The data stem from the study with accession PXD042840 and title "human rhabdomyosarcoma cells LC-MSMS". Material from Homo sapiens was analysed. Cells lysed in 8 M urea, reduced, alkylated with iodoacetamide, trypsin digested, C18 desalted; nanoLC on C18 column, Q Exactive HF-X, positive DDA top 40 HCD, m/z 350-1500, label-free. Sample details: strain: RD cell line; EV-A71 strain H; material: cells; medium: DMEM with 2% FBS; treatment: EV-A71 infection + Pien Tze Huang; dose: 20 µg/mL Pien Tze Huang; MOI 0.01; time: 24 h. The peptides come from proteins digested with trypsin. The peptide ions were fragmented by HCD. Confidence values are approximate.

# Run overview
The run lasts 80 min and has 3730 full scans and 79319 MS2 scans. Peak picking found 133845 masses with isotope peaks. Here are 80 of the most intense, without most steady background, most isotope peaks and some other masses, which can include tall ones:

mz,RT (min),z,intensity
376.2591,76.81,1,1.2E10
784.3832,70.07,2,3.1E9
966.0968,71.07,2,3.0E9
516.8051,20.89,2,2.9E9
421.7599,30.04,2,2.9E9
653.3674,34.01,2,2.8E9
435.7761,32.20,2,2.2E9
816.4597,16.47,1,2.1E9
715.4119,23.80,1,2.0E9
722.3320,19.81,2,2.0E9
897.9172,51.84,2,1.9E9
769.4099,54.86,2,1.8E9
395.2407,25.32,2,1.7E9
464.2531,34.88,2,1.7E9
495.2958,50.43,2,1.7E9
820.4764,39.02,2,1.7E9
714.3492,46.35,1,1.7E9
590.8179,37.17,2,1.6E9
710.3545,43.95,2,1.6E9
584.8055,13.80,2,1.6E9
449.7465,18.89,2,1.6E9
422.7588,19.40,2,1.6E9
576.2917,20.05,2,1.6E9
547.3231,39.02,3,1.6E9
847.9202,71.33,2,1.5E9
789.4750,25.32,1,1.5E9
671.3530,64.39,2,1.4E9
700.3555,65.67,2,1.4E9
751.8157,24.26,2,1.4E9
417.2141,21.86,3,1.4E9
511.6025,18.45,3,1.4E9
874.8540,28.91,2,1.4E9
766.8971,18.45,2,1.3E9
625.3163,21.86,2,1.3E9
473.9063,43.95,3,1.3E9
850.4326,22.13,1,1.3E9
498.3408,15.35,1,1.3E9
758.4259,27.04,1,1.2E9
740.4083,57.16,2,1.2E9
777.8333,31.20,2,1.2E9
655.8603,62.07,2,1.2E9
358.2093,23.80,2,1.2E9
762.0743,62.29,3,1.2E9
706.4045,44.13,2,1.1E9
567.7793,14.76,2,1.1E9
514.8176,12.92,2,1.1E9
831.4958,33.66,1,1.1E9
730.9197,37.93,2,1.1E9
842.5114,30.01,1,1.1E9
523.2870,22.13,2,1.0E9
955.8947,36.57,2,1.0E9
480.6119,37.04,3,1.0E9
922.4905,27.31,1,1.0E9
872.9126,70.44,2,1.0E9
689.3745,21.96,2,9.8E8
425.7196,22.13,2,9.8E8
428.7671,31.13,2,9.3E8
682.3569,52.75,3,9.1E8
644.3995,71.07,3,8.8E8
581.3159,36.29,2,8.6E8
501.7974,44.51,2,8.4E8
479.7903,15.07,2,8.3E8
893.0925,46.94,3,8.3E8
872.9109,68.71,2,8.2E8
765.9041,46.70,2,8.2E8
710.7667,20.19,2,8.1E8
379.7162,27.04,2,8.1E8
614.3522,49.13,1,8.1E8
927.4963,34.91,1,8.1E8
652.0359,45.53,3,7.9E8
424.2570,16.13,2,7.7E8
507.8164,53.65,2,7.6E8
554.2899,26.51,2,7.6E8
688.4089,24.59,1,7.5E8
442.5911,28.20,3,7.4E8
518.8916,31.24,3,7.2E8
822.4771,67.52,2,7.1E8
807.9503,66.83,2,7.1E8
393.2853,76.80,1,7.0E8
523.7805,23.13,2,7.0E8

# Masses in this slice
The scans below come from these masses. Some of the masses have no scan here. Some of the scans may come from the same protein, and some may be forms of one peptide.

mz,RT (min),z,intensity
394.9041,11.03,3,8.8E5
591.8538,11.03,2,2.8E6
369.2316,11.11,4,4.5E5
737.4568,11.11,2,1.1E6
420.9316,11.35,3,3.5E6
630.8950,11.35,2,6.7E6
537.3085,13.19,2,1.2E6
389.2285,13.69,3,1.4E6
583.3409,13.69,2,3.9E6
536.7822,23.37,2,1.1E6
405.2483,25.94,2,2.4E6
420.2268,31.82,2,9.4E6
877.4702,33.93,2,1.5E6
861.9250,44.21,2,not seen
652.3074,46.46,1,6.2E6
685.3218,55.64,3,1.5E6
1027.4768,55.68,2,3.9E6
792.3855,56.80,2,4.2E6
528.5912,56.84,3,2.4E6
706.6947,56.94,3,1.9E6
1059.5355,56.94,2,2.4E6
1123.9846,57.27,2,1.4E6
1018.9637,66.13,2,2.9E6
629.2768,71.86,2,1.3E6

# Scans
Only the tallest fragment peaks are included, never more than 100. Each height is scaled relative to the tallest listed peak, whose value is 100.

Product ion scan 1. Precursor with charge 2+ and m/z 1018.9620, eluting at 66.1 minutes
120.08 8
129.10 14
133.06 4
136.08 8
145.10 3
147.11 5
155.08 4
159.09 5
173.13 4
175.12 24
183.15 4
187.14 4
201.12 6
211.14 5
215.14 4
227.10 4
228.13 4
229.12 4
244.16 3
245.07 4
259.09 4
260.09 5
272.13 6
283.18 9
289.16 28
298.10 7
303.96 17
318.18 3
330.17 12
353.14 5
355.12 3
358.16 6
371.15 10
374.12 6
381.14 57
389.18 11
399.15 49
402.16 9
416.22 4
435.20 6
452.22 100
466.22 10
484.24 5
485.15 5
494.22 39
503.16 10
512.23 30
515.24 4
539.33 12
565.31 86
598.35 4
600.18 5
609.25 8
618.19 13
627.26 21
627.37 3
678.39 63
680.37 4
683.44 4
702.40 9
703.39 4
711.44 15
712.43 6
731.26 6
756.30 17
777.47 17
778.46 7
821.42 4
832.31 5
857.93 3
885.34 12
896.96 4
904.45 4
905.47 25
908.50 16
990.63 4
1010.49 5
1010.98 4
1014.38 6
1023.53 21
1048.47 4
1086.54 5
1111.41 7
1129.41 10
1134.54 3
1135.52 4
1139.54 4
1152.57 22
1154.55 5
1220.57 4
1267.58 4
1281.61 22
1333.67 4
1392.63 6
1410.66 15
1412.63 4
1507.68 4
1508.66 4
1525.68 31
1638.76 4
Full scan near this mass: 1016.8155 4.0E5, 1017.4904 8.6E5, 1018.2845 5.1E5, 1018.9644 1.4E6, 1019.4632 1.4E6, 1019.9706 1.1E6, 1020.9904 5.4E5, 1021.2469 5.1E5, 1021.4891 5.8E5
Likeliest peptide: [-17.0265]-QDATLDEEEDMVIIYNR (0.99)
Source protein: Heparan sulfate 2-O-sulfotransferase 1 (HS2ST1, Q7LGA3)
Peak annotations: 175.12 y1; 289.16 y2; 452.22 y3; 565.31 y4; 678.39 y5; 777.47 y6; 908.50 y7; 1023.53 y8; 1152.57 y9; 1281.61 y10; 1410.66 y11; 1525.68 y12; 1638.76 y13; 298.10 b3; 399.15 b4; 512.23 b5; 627.26 b6; 756.30 b7; 885.34 b8; 1129.41 b10; 272.13 y2-NH3; 435.20 y3-NH3; 1507.68 y12-H2O; 1508.66 y12-NH3; 381.14 b4-H2O; 494.22 b5-H2O; 609.25 b6-H2O; 1111.41 b10-H2O; 371.15 a4; 484.24 a5; 187.14 int(TL-CO); 201.12 int(LD-CO); 215.14 int(TL); 229.12 int(LD); 245.07 int(DE); 259.09 int(EE); 330.17 int(TLD); 358.16 int(LDE); 374.12 int(DEE); 503.16 int(DEEE); 136.08 immonium Y

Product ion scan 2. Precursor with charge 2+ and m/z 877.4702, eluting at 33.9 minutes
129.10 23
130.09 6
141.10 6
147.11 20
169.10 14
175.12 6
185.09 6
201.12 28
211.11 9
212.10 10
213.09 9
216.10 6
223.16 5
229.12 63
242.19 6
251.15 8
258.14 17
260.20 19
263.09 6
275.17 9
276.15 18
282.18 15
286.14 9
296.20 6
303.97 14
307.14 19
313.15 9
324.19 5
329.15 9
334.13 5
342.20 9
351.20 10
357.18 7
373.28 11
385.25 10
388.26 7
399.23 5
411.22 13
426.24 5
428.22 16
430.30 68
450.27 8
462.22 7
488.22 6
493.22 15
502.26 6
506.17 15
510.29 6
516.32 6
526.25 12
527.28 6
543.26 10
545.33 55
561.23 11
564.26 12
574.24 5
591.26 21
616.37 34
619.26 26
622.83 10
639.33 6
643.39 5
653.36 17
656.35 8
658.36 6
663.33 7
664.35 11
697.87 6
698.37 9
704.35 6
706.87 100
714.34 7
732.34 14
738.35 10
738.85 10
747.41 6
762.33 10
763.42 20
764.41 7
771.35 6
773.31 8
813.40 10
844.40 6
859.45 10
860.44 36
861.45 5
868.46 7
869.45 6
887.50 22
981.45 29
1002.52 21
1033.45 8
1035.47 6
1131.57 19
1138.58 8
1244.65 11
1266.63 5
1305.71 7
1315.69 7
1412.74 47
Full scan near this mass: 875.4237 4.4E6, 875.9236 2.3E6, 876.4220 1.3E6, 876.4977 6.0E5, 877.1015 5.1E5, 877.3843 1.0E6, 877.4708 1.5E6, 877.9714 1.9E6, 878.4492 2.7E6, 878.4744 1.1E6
Likeliest peptide: EVLPALEN[+0.9840]NKEQIQK (0.98)
Source protein: Prefoldin subunit 2 (PFDN2, Q9UHV9)
Peak annotations: 147.11 y1; 275.17 y2; 388.26 y3; 516.32 y4; 887.50 y7; 1002.52 y8; 1131.57 y9; 1244.65 y10; 622.83 y10²⁺; 1315.69 y11; 1412.74 y12; 706.87 y12²⁺; 229.12 b2; 342.20 b3; 510.29 b5; 129.10 y1-H2O; 130.09 y1-NH3; 258.14 y2-NH3; 697.87 y12-H2O²⁺; 211.11 b2-H2O; 324.19 b3-H2O; 201.12 a2; 868.46 parent-H2O²⁺; 282.18 int(LPA); 411.22 int(PALE); 526.25 int(PALEN[+0.9840]); 698.37 y12-H2O²⁺ isotope

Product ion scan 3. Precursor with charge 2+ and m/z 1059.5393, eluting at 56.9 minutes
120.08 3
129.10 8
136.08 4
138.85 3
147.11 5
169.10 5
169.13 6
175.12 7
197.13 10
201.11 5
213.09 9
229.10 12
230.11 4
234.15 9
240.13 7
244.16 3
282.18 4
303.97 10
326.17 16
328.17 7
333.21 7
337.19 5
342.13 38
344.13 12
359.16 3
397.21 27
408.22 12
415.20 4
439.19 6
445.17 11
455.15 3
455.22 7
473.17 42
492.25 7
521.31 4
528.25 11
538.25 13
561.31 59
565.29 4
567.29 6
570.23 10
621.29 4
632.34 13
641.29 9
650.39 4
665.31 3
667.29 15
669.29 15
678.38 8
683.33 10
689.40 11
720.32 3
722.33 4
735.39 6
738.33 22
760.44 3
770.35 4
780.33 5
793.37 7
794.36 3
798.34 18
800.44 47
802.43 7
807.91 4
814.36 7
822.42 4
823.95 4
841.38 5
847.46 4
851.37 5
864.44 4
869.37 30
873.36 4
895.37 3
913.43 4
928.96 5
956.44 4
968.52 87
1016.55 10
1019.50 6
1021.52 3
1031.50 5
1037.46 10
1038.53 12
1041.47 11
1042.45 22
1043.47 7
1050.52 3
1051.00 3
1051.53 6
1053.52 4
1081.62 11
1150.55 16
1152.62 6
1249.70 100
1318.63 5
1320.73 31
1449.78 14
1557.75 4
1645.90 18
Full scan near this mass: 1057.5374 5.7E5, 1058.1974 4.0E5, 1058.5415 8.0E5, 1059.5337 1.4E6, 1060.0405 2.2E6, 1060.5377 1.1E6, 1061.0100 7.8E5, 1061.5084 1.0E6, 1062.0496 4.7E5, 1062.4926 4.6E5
Likeliest peptide: MPDEPVEAPALPAPAAPMVSK (0.99)
Source protein: Bromodomain-containing protein 3 (BRD3, Q15059)
Peak annotations: 147.11 y1; 234.15 y2; 333.21 y3; 561.31 y5; 632.34 y6; 800.44 y8; 968.52 y10; 1081.62 y11; 1249.70 y13; 1320.73 y14; 1449.78 y15; 1645.90 y17; 229.10 b2; 344.13 b3; 473.17 b4; 570.23 b5; 669.29 b6; 798.34 b7; 869.37 b8; 1037.46 b10; 1150.55 b11; 1318.63 b13; 1557.75 b16; 129.10 y1-H2O; 455.15 b4-H2O; 780.33 b7-H2O; 851.37 b8-H2O; 201.11 a2; 445.17 a4; 841.38 a8; 1050.52 parent-H2O²⁺; 169.10 int(AP); 169.13 int(PV-CO); 197.13 int(PV); 213.09 int(PD); 240.13 int(APA); 282.18 int(PAL); 326.17 int(EPV); 328.17 int(PMV); 337.19 int(PAPA); 342.13 int(PDE); 397.21 int(PVEA); 408.22 int(PAPAA); 415.20 int(PMVS); 439.19 int(PDEP); 538.25 int(PDEPV); 567.29 int(PAAPMV); 667.29 int(PDEPVE)

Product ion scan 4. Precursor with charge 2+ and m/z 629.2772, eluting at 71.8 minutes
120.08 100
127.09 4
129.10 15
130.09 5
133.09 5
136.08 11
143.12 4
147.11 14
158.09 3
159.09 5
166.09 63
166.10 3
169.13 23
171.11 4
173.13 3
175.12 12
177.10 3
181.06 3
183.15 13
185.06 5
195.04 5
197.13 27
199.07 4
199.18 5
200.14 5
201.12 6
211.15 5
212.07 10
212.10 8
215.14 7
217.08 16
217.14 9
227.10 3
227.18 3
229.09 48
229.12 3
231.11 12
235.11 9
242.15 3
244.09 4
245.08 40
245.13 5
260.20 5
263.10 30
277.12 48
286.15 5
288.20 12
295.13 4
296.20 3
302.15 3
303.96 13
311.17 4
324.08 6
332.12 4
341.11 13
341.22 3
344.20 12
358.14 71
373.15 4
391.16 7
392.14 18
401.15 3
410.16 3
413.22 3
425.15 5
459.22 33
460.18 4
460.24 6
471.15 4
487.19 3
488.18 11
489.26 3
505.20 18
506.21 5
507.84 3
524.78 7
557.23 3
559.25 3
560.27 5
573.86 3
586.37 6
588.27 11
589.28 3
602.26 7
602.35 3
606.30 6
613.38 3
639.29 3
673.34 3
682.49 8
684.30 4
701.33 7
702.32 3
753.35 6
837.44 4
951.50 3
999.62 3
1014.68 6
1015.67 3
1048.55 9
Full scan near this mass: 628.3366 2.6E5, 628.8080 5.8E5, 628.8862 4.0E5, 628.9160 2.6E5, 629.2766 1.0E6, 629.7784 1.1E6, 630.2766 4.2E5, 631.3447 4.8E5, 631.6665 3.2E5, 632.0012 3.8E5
Likeliest peptide: NNEFPVFDEF (0.99)
Source protein: Cyclic GMP-AMP synthase (CGAS, Q8N884)
Peak annotations: 166.09 y1; 295.13 y2; 410.16 y3; 753.35 y6; 229.09 b2; 358.14 b3; 505.20 b4; 602.26 b5; 277.12 y2-H2O; 392.14 y3-H2O; 212.07 b2-NH3; 341.11 b3-NH3; 487.19 b4-H2O; 488.18 b4-NH3; 684.30 b6-NH3; 169.13 int(PV-CO); 197.13 int(PV); 217.08 int(DE-CO); 217.14 int(FP-CO); 235.11 int(FD-CO); 244.09 int(NE); 245.08 int(DE); 245.13 int(FP); 263.10 int(FD); 344.20 int(FPV); 373.15 int(NEF-H2O); 391.16 int(NEF); 459.22 int(PVFD); 588.27 int(PVFDE); 120.08 immonium F

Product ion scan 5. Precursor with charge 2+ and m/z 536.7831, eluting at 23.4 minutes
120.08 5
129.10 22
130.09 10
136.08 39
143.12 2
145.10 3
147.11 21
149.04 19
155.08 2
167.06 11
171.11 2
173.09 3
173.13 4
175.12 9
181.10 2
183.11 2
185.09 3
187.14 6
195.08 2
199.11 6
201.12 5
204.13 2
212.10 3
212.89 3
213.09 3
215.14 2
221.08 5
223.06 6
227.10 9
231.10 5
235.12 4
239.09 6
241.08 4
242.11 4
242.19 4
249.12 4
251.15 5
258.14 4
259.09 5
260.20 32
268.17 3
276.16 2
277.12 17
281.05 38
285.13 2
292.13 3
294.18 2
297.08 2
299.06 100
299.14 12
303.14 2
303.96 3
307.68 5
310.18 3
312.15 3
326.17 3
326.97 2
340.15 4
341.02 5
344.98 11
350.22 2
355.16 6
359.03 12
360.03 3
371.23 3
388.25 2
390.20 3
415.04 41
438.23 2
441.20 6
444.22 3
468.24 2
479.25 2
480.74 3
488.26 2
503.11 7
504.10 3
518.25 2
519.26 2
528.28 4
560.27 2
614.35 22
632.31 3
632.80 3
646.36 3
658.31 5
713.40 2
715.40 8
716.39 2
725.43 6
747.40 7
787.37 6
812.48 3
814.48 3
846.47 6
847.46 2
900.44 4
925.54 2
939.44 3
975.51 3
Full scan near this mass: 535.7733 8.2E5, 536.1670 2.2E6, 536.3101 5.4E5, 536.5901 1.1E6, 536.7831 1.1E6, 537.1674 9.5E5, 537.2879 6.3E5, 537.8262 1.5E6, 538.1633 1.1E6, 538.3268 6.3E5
Likeliest peptide: EEVTPEQLK (0.99)
Source protein: Probable U3 small nucleolar RNA-associated protein 11 (UTP11, Q9Y3A2)
Peak annotations: 147.11 y1; 260.20 y2; 388.25 y3; 614.35 y5; 307.68 y5²⁺; 715.40 y6; 814.48 y7; 259.09 b2; 129.10 y1-H2O; 130.09 y1-NH3; 242.19 y2-H2O; 371.23 y3-NH3; 241.08 b2-H2O; 340.15 b3-H2O; 441.20 b4-H2O; 231.10 a2

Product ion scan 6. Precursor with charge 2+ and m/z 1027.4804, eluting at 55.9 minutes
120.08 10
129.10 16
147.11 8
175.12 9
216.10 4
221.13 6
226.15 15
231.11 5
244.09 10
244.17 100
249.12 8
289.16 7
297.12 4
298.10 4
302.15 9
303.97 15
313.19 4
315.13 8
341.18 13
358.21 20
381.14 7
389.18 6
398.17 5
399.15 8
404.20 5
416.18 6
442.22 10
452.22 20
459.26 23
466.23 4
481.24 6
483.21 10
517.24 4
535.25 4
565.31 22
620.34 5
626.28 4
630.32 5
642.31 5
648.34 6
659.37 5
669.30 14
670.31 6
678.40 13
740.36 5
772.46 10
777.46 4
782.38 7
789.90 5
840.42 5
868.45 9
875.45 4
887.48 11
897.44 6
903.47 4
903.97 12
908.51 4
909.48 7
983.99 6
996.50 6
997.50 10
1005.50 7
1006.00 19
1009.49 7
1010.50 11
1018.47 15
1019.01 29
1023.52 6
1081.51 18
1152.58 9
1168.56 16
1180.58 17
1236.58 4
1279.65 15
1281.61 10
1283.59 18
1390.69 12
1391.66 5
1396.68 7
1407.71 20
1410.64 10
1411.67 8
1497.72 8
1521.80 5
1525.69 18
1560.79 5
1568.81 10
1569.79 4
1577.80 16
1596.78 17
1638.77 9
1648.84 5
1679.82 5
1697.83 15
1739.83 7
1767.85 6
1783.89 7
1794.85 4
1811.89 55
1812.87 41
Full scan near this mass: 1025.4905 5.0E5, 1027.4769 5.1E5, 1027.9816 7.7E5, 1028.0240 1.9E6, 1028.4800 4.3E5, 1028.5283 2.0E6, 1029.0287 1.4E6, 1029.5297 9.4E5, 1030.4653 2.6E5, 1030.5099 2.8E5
Against scan 1, the neutral mass is about 17.04 Da heavier. The peaks in common include scan 1's y6, y7, y8, y9, y10, y11, y12 and y13. Moved by the same mass: that scan's b3 to 315.13, b4 to 416.18.
Likeliest peptide: QDATLDEEEDMVIIYNR (0.99)
Source protein: Heparan sulfate 2-O-sulfotransferase 1 (HS2ST1, Q7LGA3)
Peak annotations: 175.12 y1; 289.16 y2; 452.22 y3; 565.31 y4; 678.40 y5; 777.46 y6; 908.51 y7; 1023.52 y8; 1152.58 y9; 1281.61 y10; 1410.64 y11; 1525.69 y12; 1638.77 y13; 1739.83 y14; 244.09 b2; 315.13 b3; 416.18 b4; 297.12 b3-H2O; 298.10 b3-NH3; 398.17 b4-H2O; 399.15 b4-NH3; 626.28 b6-H2O; 216.10 a2; 1018.47 parent-H2O²⁺

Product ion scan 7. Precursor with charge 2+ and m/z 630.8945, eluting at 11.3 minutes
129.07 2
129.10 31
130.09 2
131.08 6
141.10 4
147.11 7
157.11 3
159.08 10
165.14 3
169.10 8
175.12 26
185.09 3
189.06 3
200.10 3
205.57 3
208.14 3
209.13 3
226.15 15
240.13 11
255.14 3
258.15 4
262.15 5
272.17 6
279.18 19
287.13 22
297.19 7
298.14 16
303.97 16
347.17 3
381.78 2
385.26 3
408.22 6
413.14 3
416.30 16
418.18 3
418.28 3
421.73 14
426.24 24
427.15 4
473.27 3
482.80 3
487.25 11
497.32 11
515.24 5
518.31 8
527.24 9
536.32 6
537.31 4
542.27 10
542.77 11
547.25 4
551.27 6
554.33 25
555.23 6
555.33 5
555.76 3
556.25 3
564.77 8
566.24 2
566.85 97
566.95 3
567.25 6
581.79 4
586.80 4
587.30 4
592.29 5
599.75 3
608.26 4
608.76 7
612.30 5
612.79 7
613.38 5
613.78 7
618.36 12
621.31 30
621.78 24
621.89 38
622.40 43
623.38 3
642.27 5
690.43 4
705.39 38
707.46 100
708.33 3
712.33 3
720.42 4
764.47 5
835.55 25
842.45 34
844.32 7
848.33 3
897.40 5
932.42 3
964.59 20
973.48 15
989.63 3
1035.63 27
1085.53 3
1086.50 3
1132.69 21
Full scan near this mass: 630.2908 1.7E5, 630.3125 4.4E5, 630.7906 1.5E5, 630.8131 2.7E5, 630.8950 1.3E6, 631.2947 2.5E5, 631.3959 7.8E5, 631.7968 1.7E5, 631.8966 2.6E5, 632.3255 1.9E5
Likeliest peptide: KPAEKPLPKPR (0.99)
Source protein: Hepatoma-derived growth factor-related protein 2 (HDGFL2, Q7Z4V5)
Peak annotations: 175.12 y1; 272.17 y2; 497.32 y4; 707.46 y6; 835.55 y7; 418.28 y7²⁺; 964.59 y8; 482.80 y8²⁺; 1035.63 y9; 518.31 y9²⁺; 1132.69 y10; 566.85 y10²⁺; 226.15 b2; 297.19 b3; 426.24 b4; 554.33 b5; 764.47 b7; 989.63 b9; 157.11 y1-H2O; 255.14 y2-NH3; 690.43 y6-NH3; 208.14 b2-H2O; 209.13 b2-NH3; 279.18 b3-H2O; 408.22 b4-H2O; 536.32 b5-H2O; 537.31 b5-NH3; 621.89 parent-H2O²⁺; 141.10 int(PA-CO); 169.10 int(PA); 240.13 int(EK-H2O); 258.15 int(EK); 298.14 int(PAE)

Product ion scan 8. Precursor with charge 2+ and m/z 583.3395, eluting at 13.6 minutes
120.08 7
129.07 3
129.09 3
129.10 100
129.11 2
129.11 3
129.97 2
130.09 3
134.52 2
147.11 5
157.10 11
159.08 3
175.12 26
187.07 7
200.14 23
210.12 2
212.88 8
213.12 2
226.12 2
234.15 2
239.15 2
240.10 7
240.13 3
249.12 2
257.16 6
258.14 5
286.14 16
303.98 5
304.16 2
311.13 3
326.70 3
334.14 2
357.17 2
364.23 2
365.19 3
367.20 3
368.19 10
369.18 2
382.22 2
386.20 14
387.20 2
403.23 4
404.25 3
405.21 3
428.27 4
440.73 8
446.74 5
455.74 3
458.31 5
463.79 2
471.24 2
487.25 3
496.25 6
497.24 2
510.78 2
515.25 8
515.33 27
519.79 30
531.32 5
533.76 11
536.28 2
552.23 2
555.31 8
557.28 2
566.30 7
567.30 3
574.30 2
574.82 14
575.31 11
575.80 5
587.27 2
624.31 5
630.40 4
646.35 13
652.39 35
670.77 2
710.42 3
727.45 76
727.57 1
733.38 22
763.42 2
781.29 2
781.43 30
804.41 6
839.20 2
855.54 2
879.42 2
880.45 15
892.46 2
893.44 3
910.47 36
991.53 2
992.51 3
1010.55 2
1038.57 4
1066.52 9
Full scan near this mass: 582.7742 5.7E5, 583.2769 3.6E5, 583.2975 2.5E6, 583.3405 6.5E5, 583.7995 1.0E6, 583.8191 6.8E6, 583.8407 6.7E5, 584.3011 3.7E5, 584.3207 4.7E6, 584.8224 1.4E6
Likeliest peptide: [-17.0265]-QQAKPVKVER (0.99)
Source protein: Hepatoma-derived growth factor-related protein 2 (HDGFL2, Q7Z4V5)
Peak annotations: 175.12 y1; 304.16 y2; 403.23 y3; 531.32 y4; 630.40 y5; 727.45 y6; 364.23 y6²⁺; 855.54 y7; 428.27 y7²⁺; 463.79 y8²⁺; 240.10 b2; 311.13 b3; 536.28 b5; 386.20 y3-NH3; 710.42 y6-NH3; 574.82 parent-NH3²⁺; 129.11 immonium R
Probable second peptide in the scan: GAKEEHGGLIR (2+), giving 129.07 b2; 257.16 b3; 458.31 y4; 515.25 b5; 515.33 y5; 652.39 y6; 781.43 y7; 910.47 y8; 992.51 b10; 1038.57 y9

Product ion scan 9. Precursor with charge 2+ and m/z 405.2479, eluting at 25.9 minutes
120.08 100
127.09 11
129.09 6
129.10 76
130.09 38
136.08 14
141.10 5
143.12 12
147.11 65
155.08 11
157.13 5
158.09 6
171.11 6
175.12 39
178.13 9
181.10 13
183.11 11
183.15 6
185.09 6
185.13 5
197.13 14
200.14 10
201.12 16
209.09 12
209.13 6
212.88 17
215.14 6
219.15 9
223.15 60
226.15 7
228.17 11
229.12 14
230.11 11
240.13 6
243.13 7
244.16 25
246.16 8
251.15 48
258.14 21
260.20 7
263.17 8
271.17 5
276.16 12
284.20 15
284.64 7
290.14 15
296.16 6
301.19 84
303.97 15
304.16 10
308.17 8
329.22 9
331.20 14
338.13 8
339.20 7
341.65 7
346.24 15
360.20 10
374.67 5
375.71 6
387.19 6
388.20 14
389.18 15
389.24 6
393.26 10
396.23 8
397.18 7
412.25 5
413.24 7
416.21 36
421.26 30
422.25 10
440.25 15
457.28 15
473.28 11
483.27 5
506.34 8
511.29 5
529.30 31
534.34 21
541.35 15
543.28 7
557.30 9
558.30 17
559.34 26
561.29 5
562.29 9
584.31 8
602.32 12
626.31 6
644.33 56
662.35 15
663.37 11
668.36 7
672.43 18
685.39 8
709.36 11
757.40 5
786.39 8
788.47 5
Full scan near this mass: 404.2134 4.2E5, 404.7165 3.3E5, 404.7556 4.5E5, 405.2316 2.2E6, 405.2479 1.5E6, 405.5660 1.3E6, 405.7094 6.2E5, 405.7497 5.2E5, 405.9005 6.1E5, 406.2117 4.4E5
Likeliest peptide: HLGLLEK (0.99)
Source protein: Probable U3 small nucleolar RNA-associated protein 11 (UTP11, Q9Y3A2)
Peak annotations: 147.11 y1; 276.16 y2; 389.24 y3; 559.34 y5; 672.43 y6; 251.15 b2; 308.17 b3; 421.26 b4; 534.34 b5; 129.10 y1-H2O; 130.09 y1-NH3; 258.14 y2-H2O; 271.17 y5-H2O²⁺; 223.15 a2; 393.26 a4; 506.34 a5; 284.20 int(LGL); 413.24 int(GLLE)

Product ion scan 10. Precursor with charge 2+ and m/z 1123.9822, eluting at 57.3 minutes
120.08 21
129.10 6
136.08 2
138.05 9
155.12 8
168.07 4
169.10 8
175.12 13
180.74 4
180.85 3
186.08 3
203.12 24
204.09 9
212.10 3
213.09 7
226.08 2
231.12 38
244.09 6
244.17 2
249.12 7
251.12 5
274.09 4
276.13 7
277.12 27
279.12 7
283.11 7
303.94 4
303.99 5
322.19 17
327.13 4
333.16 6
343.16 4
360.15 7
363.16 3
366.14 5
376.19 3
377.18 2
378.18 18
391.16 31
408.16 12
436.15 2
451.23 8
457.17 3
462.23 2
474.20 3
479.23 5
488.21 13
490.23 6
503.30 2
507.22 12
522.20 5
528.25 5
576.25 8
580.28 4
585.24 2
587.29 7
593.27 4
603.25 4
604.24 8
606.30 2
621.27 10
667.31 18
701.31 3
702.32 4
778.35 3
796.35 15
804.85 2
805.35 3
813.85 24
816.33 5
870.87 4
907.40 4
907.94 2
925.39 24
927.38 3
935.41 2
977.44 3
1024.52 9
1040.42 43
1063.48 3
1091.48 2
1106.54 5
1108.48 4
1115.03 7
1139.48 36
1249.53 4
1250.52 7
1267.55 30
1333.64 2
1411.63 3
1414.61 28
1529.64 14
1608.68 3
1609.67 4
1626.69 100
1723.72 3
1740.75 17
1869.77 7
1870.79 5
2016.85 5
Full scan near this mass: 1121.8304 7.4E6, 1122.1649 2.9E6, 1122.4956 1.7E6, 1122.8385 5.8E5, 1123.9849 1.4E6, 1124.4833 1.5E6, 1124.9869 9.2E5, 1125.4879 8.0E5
Likeliest peptide: VMFENPDFQVDEESEEFR (0.99)
Source protein: Nucleolar protein 10 (NOL10, Q9BSC4)
Peak annotations: 175.12 y1; 322.19 y2; 451.23 y3; 580.28 y4; 667.31 y5; 796.35 y6; 925.39 y7; 1040.42 y8; 1139.48 y9; 1267.55 y10; 1414.61 y11; 1529.64 y12; 1626.69 y13; 813.85 y13²⁺; 1740.75 y14; 870.87 y14²⁺; 1869.77 y15; 2016.85 y16; 231.12 b2; 378.18 b3; 507.22 b4; 621.27 b5; 1108.48 b9; 778.35 y6-H2O; 1249.53 y10-H2O; 1250.52 y10-NH3; 1608.68 y13-H2O; 1609.67 y13-NH3; 804.85 y13-H2O²⁺; 1723.72 y14-NH3; 604.24 b5-NH3; 816.33 b7-NH3; 203.12 a2; 479.23 a4; 593.27 a5; 212.10 int(NP); 213.09 int(PD); 226.08 int(EN-H2O); 244.09 int(EN); 249.12 int(FE-CO); 251.12 int(MF-CO); 276.13 int(FQ); 277.12 int(FE); 279.12 int(MF); 327.13 int(NPD); 343.16 int(QVD); 360.15 int(PDF); 391.16 int(FEN); 408.16 int(MFE); 474.20 int(NPDF); 488.21 int(FENP); 490.23 int(DFQV); 522.20 int(MFEN); 587.29 int(PDFQV); 120.08 immonium F; 805.35 y13-H2O²⁺ isotope

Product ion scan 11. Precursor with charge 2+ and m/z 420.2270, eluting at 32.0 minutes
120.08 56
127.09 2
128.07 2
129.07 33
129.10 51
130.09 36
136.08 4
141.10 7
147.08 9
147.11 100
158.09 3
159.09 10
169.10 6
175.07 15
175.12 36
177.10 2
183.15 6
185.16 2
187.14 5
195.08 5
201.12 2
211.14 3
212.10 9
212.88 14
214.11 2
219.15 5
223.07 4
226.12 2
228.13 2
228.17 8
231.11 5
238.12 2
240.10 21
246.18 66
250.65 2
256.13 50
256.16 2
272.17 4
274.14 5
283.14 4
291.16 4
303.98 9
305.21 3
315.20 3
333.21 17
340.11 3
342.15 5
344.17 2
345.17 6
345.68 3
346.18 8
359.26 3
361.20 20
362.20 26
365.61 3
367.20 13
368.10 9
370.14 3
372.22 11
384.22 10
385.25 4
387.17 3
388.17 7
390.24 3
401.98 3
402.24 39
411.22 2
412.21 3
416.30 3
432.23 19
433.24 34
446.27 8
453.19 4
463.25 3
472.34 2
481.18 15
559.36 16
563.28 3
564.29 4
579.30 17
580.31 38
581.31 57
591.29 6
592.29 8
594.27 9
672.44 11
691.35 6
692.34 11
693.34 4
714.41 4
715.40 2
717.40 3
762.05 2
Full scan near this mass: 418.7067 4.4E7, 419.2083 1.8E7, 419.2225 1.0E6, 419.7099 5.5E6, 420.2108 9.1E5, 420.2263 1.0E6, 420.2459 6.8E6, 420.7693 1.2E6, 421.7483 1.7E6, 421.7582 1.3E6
Likeliest peptide: C[+39.9949]SHLLVK (0.50) / something else (0.50)
Source protein: Peptidyl-prolyl cis-trans isomerase NIMA-interacting 1 (PIN1, Q13526), if the peptide is right
Peak annotations: 147.11 y1; 246.18 y2; 359.26 y3; 472.34 y4; 305.21 y5²⁺; 368.10 b3; 481.18 b4; 594.27 b5; 693.34 b6; 129.10 y1-H2O; 130.09 y1-NH3; 228.17 y2-H2O; 340.11 a3; 453.19 a4; 411.22 parent-H2O²⁺

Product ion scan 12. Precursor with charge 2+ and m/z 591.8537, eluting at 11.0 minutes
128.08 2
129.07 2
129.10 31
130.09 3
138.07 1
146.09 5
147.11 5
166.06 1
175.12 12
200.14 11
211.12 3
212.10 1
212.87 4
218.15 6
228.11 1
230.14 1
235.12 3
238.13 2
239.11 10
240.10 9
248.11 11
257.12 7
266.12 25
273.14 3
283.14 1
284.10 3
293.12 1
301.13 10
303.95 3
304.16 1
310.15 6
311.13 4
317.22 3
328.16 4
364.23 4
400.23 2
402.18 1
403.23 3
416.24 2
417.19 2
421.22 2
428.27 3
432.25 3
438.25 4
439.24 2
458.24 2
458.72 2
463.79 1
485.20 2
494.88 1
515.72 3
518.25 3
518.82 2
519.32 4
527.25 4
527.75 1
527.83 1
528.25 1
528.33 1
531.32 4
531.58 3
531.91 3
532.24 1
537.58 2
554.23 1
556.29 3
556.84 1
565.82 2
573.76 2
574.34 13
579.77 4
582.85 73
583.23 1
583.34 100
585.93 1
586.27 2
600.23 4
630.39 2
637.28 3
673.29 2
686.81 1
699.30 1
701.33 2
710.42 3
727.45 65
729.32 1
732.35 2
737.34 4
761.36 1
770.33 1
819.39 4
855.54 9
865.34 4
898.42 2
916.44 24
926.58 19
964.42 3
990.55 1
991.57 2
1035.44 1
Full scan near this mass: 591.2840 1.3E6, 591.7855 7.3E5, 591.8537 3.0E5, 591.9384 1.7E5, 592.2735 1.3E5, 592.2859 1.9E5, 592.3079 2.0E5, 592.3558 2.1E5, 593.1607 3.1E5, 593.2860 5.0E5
Relative to scan 8, this peptide measures about 17.03 Da heavier. Shared peaks include scan 8's y3, y4, y5, y6, y6²⁺, y7, y7²⁺ and y8²⁺. Shifted by that mass: scan 8's b2 to 257.12, b3 to 328.16.
Likeliest peptide: QQAKPVKVER (0.99)
Source protein: Hepatoma-derived growth factor-related protein 2 (HDGFL2, Q7Z4V5)
Peak annotations: 175.12 y1; 304.16 y2; 403.23 y3; 531.32 y4; 630.39 y5; 727.45 y6; 364.23 y6²⁺; 855.54 y7; 428.27 y7²⁺; 926.58 y8; 463.79 y8²⁺; 527.83 y9²⁺; 257.12 b2; 328.16 b3; 710.42 y6-NH3; 518.82 y9-H2O²⁺; 239.11 b2-H2O; 240.10 b2-NH3; 310.15 b3-H2O; 311.13 b3-NH3; 438.25 b4-H2O; 582.85 parent-H2O²⁺; 583.34 parent-NH3²⁺; 200.14 int(AK); 528.33 y9²⁺ isotope
Probable second peptide in the scan: GAHPSGGADDVAK (2+), giving 129.07 b2; 147.11 y1; 218.15 y2; 266.12 b3; 317.22 y3; 732.35 y8; 819.39 y9; 865.34 b10; 916.44 y10; 1035.44 b12

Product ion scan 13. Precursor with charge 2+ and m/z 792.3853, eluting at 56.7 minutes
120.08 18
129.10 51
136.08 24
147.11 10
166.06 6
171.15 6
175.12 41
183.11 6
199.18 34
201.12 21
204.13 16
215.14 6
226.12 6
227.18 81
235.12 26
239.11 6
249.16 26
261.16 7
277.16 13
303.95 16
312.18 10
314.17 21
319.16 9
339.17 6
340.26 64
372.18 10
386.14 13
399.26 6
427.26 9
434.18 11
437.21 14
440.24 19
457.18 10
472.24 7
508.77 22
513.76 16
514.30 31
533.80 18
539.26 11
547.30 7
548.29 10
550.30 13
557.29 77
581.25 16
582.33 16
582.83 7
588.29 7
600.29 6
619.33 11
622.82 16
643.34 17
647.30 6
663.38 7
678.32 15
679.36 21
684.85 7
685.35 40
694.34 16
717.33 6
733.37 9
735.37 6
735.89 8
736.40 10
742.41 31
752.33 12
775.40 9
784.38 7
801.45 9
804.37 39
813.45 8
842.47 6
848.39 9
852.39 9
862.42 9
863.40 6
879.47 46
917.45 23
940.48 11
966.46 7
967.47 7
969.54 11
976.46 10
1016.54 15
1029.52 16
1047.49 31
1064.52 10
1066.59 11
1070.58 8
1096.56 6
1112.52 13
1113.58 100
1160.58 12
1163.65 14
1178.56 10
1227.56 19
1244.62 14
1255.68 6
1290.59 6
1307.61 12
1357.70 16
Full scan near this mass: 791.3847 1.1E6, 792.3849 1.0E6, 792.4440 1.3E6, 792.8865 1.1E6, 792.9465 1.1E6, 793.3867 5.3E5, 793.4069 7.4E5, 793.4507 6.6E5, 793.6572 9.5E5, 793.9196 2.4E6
Likeliest peptide: LYENFISEFEHR (0.90)
Source protein: 26S proteasome non-ATPase regulatory subunit 13 (PSMD13, Q9UNM6)
Peak annotations: 175.12 y1; 312.18 y2; 588.29 y4; 717.33 y5; 804.37 y6; 917.45 y7; 1064.52 y8; 1178.56 y9; 1307.61 y10; 277.16 b2; 1047.49 y8-NH3; 1290.59 y10-NH3; 249.16 a2; 120.08 immonium F; 136.08 immonium Y

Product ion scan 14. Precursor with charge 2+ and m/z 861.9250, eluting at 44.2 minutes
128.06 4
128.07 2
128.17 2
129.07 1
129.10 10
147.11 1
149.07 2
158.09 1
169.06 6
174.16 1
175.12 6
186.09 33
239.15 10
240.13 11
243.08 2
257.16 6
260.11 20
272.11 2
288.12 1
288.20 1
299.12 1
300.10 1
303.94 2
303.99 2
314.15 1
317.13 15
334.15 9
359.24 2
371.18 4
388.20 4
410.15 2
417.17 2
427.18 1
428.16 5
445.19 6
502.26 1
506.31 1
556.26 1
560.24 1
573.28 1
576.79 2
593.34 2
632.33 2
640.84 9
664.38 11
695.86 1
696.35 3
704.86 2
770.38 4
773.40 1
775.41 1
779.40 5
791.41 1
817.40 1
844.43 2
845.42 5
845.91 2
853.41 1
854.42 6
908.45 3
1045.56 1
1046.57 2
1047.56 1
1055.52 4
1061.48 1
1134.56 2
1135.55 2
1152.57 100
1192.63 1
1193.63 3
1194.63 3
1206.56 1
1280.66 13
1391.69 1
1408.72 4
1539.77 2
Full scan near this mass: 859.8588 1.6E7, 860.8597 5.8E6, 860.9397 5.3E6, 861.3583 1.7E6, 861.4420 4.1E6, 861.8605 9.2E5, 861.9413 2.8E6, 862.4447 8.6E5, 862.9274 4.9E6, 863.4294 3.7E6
Likeliest peptide: not identified

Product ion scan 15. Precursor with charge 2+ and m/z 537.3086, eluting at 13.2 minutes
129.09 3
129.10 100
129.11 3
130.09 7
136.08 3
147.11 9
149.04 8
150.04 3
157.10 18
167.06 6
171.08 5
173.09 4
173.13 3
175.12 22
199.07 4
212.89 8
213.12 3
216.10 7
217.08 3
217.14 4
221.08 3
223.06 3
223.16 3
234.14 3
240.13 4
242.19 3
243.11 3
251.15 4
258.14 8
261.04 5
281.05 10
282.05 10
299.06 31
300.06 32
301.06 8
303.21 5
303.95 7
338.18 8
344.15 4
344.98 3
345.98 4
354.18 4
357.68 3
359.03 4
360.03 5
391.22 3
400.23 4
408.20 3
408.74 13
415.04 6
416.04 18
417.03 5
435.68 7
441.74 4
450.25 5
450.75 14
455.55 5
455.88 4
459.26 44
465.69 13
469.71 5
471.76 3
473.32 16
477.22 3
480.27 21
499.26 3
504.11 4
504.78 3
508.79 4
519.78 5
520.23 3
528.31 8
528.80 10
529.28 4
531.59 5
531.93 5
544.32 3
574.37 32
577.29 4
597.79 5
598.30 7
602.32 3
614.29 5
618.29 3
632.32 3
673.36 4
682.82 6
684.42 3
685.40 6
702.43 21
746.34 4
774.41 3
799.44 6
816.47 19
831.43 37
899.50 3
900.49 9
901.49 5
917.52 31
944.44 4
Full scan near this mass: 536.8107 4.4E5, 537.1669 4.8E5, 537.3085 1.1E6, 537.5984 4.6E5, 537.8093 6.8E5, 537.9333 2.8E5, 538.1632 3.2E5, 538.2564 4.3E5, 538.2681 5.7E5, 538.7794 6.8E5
Likeliest peptide: GVTNQTGLKR (0.99)
Source protein: Probable U3 small nucleolar RNA-associated protein 11 (UTP11, Q9Y3A2)
Peak annotations: 175.12 y1; 303.21 y2; 473.32 y4; 574.37 y5; 702.43 y6; 816.47 y7; 408.74 y7²⁺; 917.52 y8; 459.26 y8²⁺; 508.79 y9²⁺; 157.10 b2; 258.14 b3; 899.50 b9; 450.25 b9²⁺; 684.42 y6-H2O; 685.40 y6-NH3; 799.44 y7-NH3; 400.23 y7-NH3²⁺; 900.49 y8-NH3; 450.75 y8-NH3²⁺; 240.13 b3-H2O; 354.18 b4-H2O; 441.74 b9-NH3²⁺; 129.10 a2; 216.10 int(TN); 242.19 int(LK); 243.11 int(NQ); 344.15 int(TNQ); 129.11 immonium R

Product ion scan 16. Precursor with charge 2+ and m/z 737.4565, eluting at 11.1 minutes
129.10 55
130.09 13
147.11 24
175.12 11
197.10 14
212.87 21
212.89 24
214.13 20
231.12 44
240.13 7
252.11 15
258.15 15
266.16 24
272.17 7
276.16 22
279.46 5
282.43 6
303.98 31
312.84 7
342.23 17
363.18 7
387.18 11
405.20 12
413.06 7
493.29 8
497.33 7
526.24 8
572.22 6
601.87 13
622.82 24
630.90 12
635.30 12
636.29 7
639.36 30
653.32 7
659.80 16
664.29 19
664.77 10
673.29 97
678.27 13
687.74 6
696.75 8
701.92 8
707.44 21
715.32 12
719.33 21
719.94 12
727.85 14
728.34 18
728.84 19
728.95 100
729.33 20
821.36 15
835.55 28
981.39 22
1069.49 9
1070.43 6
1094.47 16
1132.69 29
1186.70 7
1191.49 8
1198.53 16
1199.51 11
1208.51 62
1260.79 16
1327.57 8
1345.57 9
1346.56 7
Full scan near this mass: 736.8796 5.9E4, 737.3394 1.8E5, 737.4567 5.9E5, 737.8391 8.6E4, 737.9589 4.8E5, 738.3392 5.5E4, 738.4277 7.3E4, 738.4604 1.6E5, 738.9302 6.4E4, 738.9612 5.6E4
Against scan 7, this peptide measures about 213.12 Da heavier. Shared peaks include scan 7's y1, y2, y4, y6, y7 and y10. Moved by the same mass: that scan's b4 to 639.36 (b6 here).
Likeliest peptide: GRKPAEKPLPKPR (0.99)
Source protein: Hepatoma-derived growth factor-related protein 2 (HDGFL2, Q7Z4V5)
Peak annotations: 175.12 y1; 272.17 y2; 497.33 y4; 707.44 y6; 835.55 y7; 1132.69 y10; 1260.79 y11; 630.90 y11²⁺; 214.13 b2; 342.23 b3; 639.36 b6; 601.87 b11²⁺; 197.10 b2-NH3; 493.29 b5-NH3; 728.95 parent-NH3²⁺
Probable second peptide in the scan: KHNLC[+57.0215]GETEEEK (2+), giving 147.11 y1; 266.16 b2; 276.16 y2; 405.20 y3; 653.32 b5; 821.36 y7; 981.39 y8; 1094.47 y9; 1208.51 y10; 1327.57 b11; 1345.57 y11

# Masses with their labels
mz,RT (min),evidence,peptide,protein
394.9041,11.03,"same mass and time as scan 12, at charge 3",QQAKPVKVER,HDGFL2
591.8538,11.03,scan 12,QQAKPVKVER,HDGFL2
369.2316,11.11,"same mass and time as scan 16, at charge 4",GRKPAEKPLPKPR,HDGFL2
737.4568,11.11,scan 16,GRKPAEKPLPKPR,HDGFL2
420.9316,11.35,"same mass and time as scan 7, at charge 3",KPAEKPLPKPR,HDGFL2
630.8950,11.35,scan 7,KPAEKPLPKPR,HDGFL2
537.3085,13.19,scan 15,GVTNQTGLKR,UTP11
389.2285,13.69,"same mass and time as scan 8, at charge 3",[-17.0265]-QQAKPVKVER,HDGFL2
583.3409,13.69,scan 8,[-17.0265]-QQAKPVKVER,HDGFL2
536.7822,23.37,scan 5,EEVTPEQLK,UTP11
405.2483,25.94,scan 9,HLGLLEK,UTP11
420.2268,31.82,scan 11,C[+39.9949]SHLLVK (uncertain),"PIN1, if the peptide is right"
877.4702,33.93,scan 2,EVLPALEN[+0.9840]NKEQIQK,PFDN2
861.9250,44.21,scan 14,no label,-
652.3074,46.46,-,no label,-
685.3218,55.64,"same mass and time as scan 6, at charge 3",QDATLDEEEDMVIIYNR,HS2ST1
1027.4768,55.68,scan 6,QDATLDEEEDMVIIYNR,HS2ST1
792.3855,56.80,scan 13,LYENFISEFEHR,PSMD13
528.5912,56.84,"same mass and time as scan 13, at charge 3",LYENFISEFEHR,PSMD13
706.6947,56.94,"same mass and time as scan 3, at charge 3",MPDEPVEAPALPAPAAPMVSK,BRD3
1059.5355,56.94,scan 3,MPDEPVEAPALPAPAAPMVSK,BRD3
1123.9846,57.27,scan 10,VMFENPDFQVDEESEEFR,NOL10
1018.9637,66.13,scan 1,[-17.0265]-QDATLDEEEDMVIIYNR,HS2ST1
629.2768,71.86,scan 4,NNEFPVFDEF,CGAS

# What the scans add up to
- Scans 5, 9 and 15: 3 peptides of Probable U3 small nucleolar RNA-associated protein 11 (UTP11, Q9Y3A2). These scans cover residues 27-33, 87-95 and 181-190 of its 253 residues.
- Scans 7, 8, 12 and 16: 3 peptides of Hepatoma-derived growth factor-related protein 2 (HDGFL2, Q7Z4V5). These scans cover residues 276-288 and 440-449 of its 671 residues.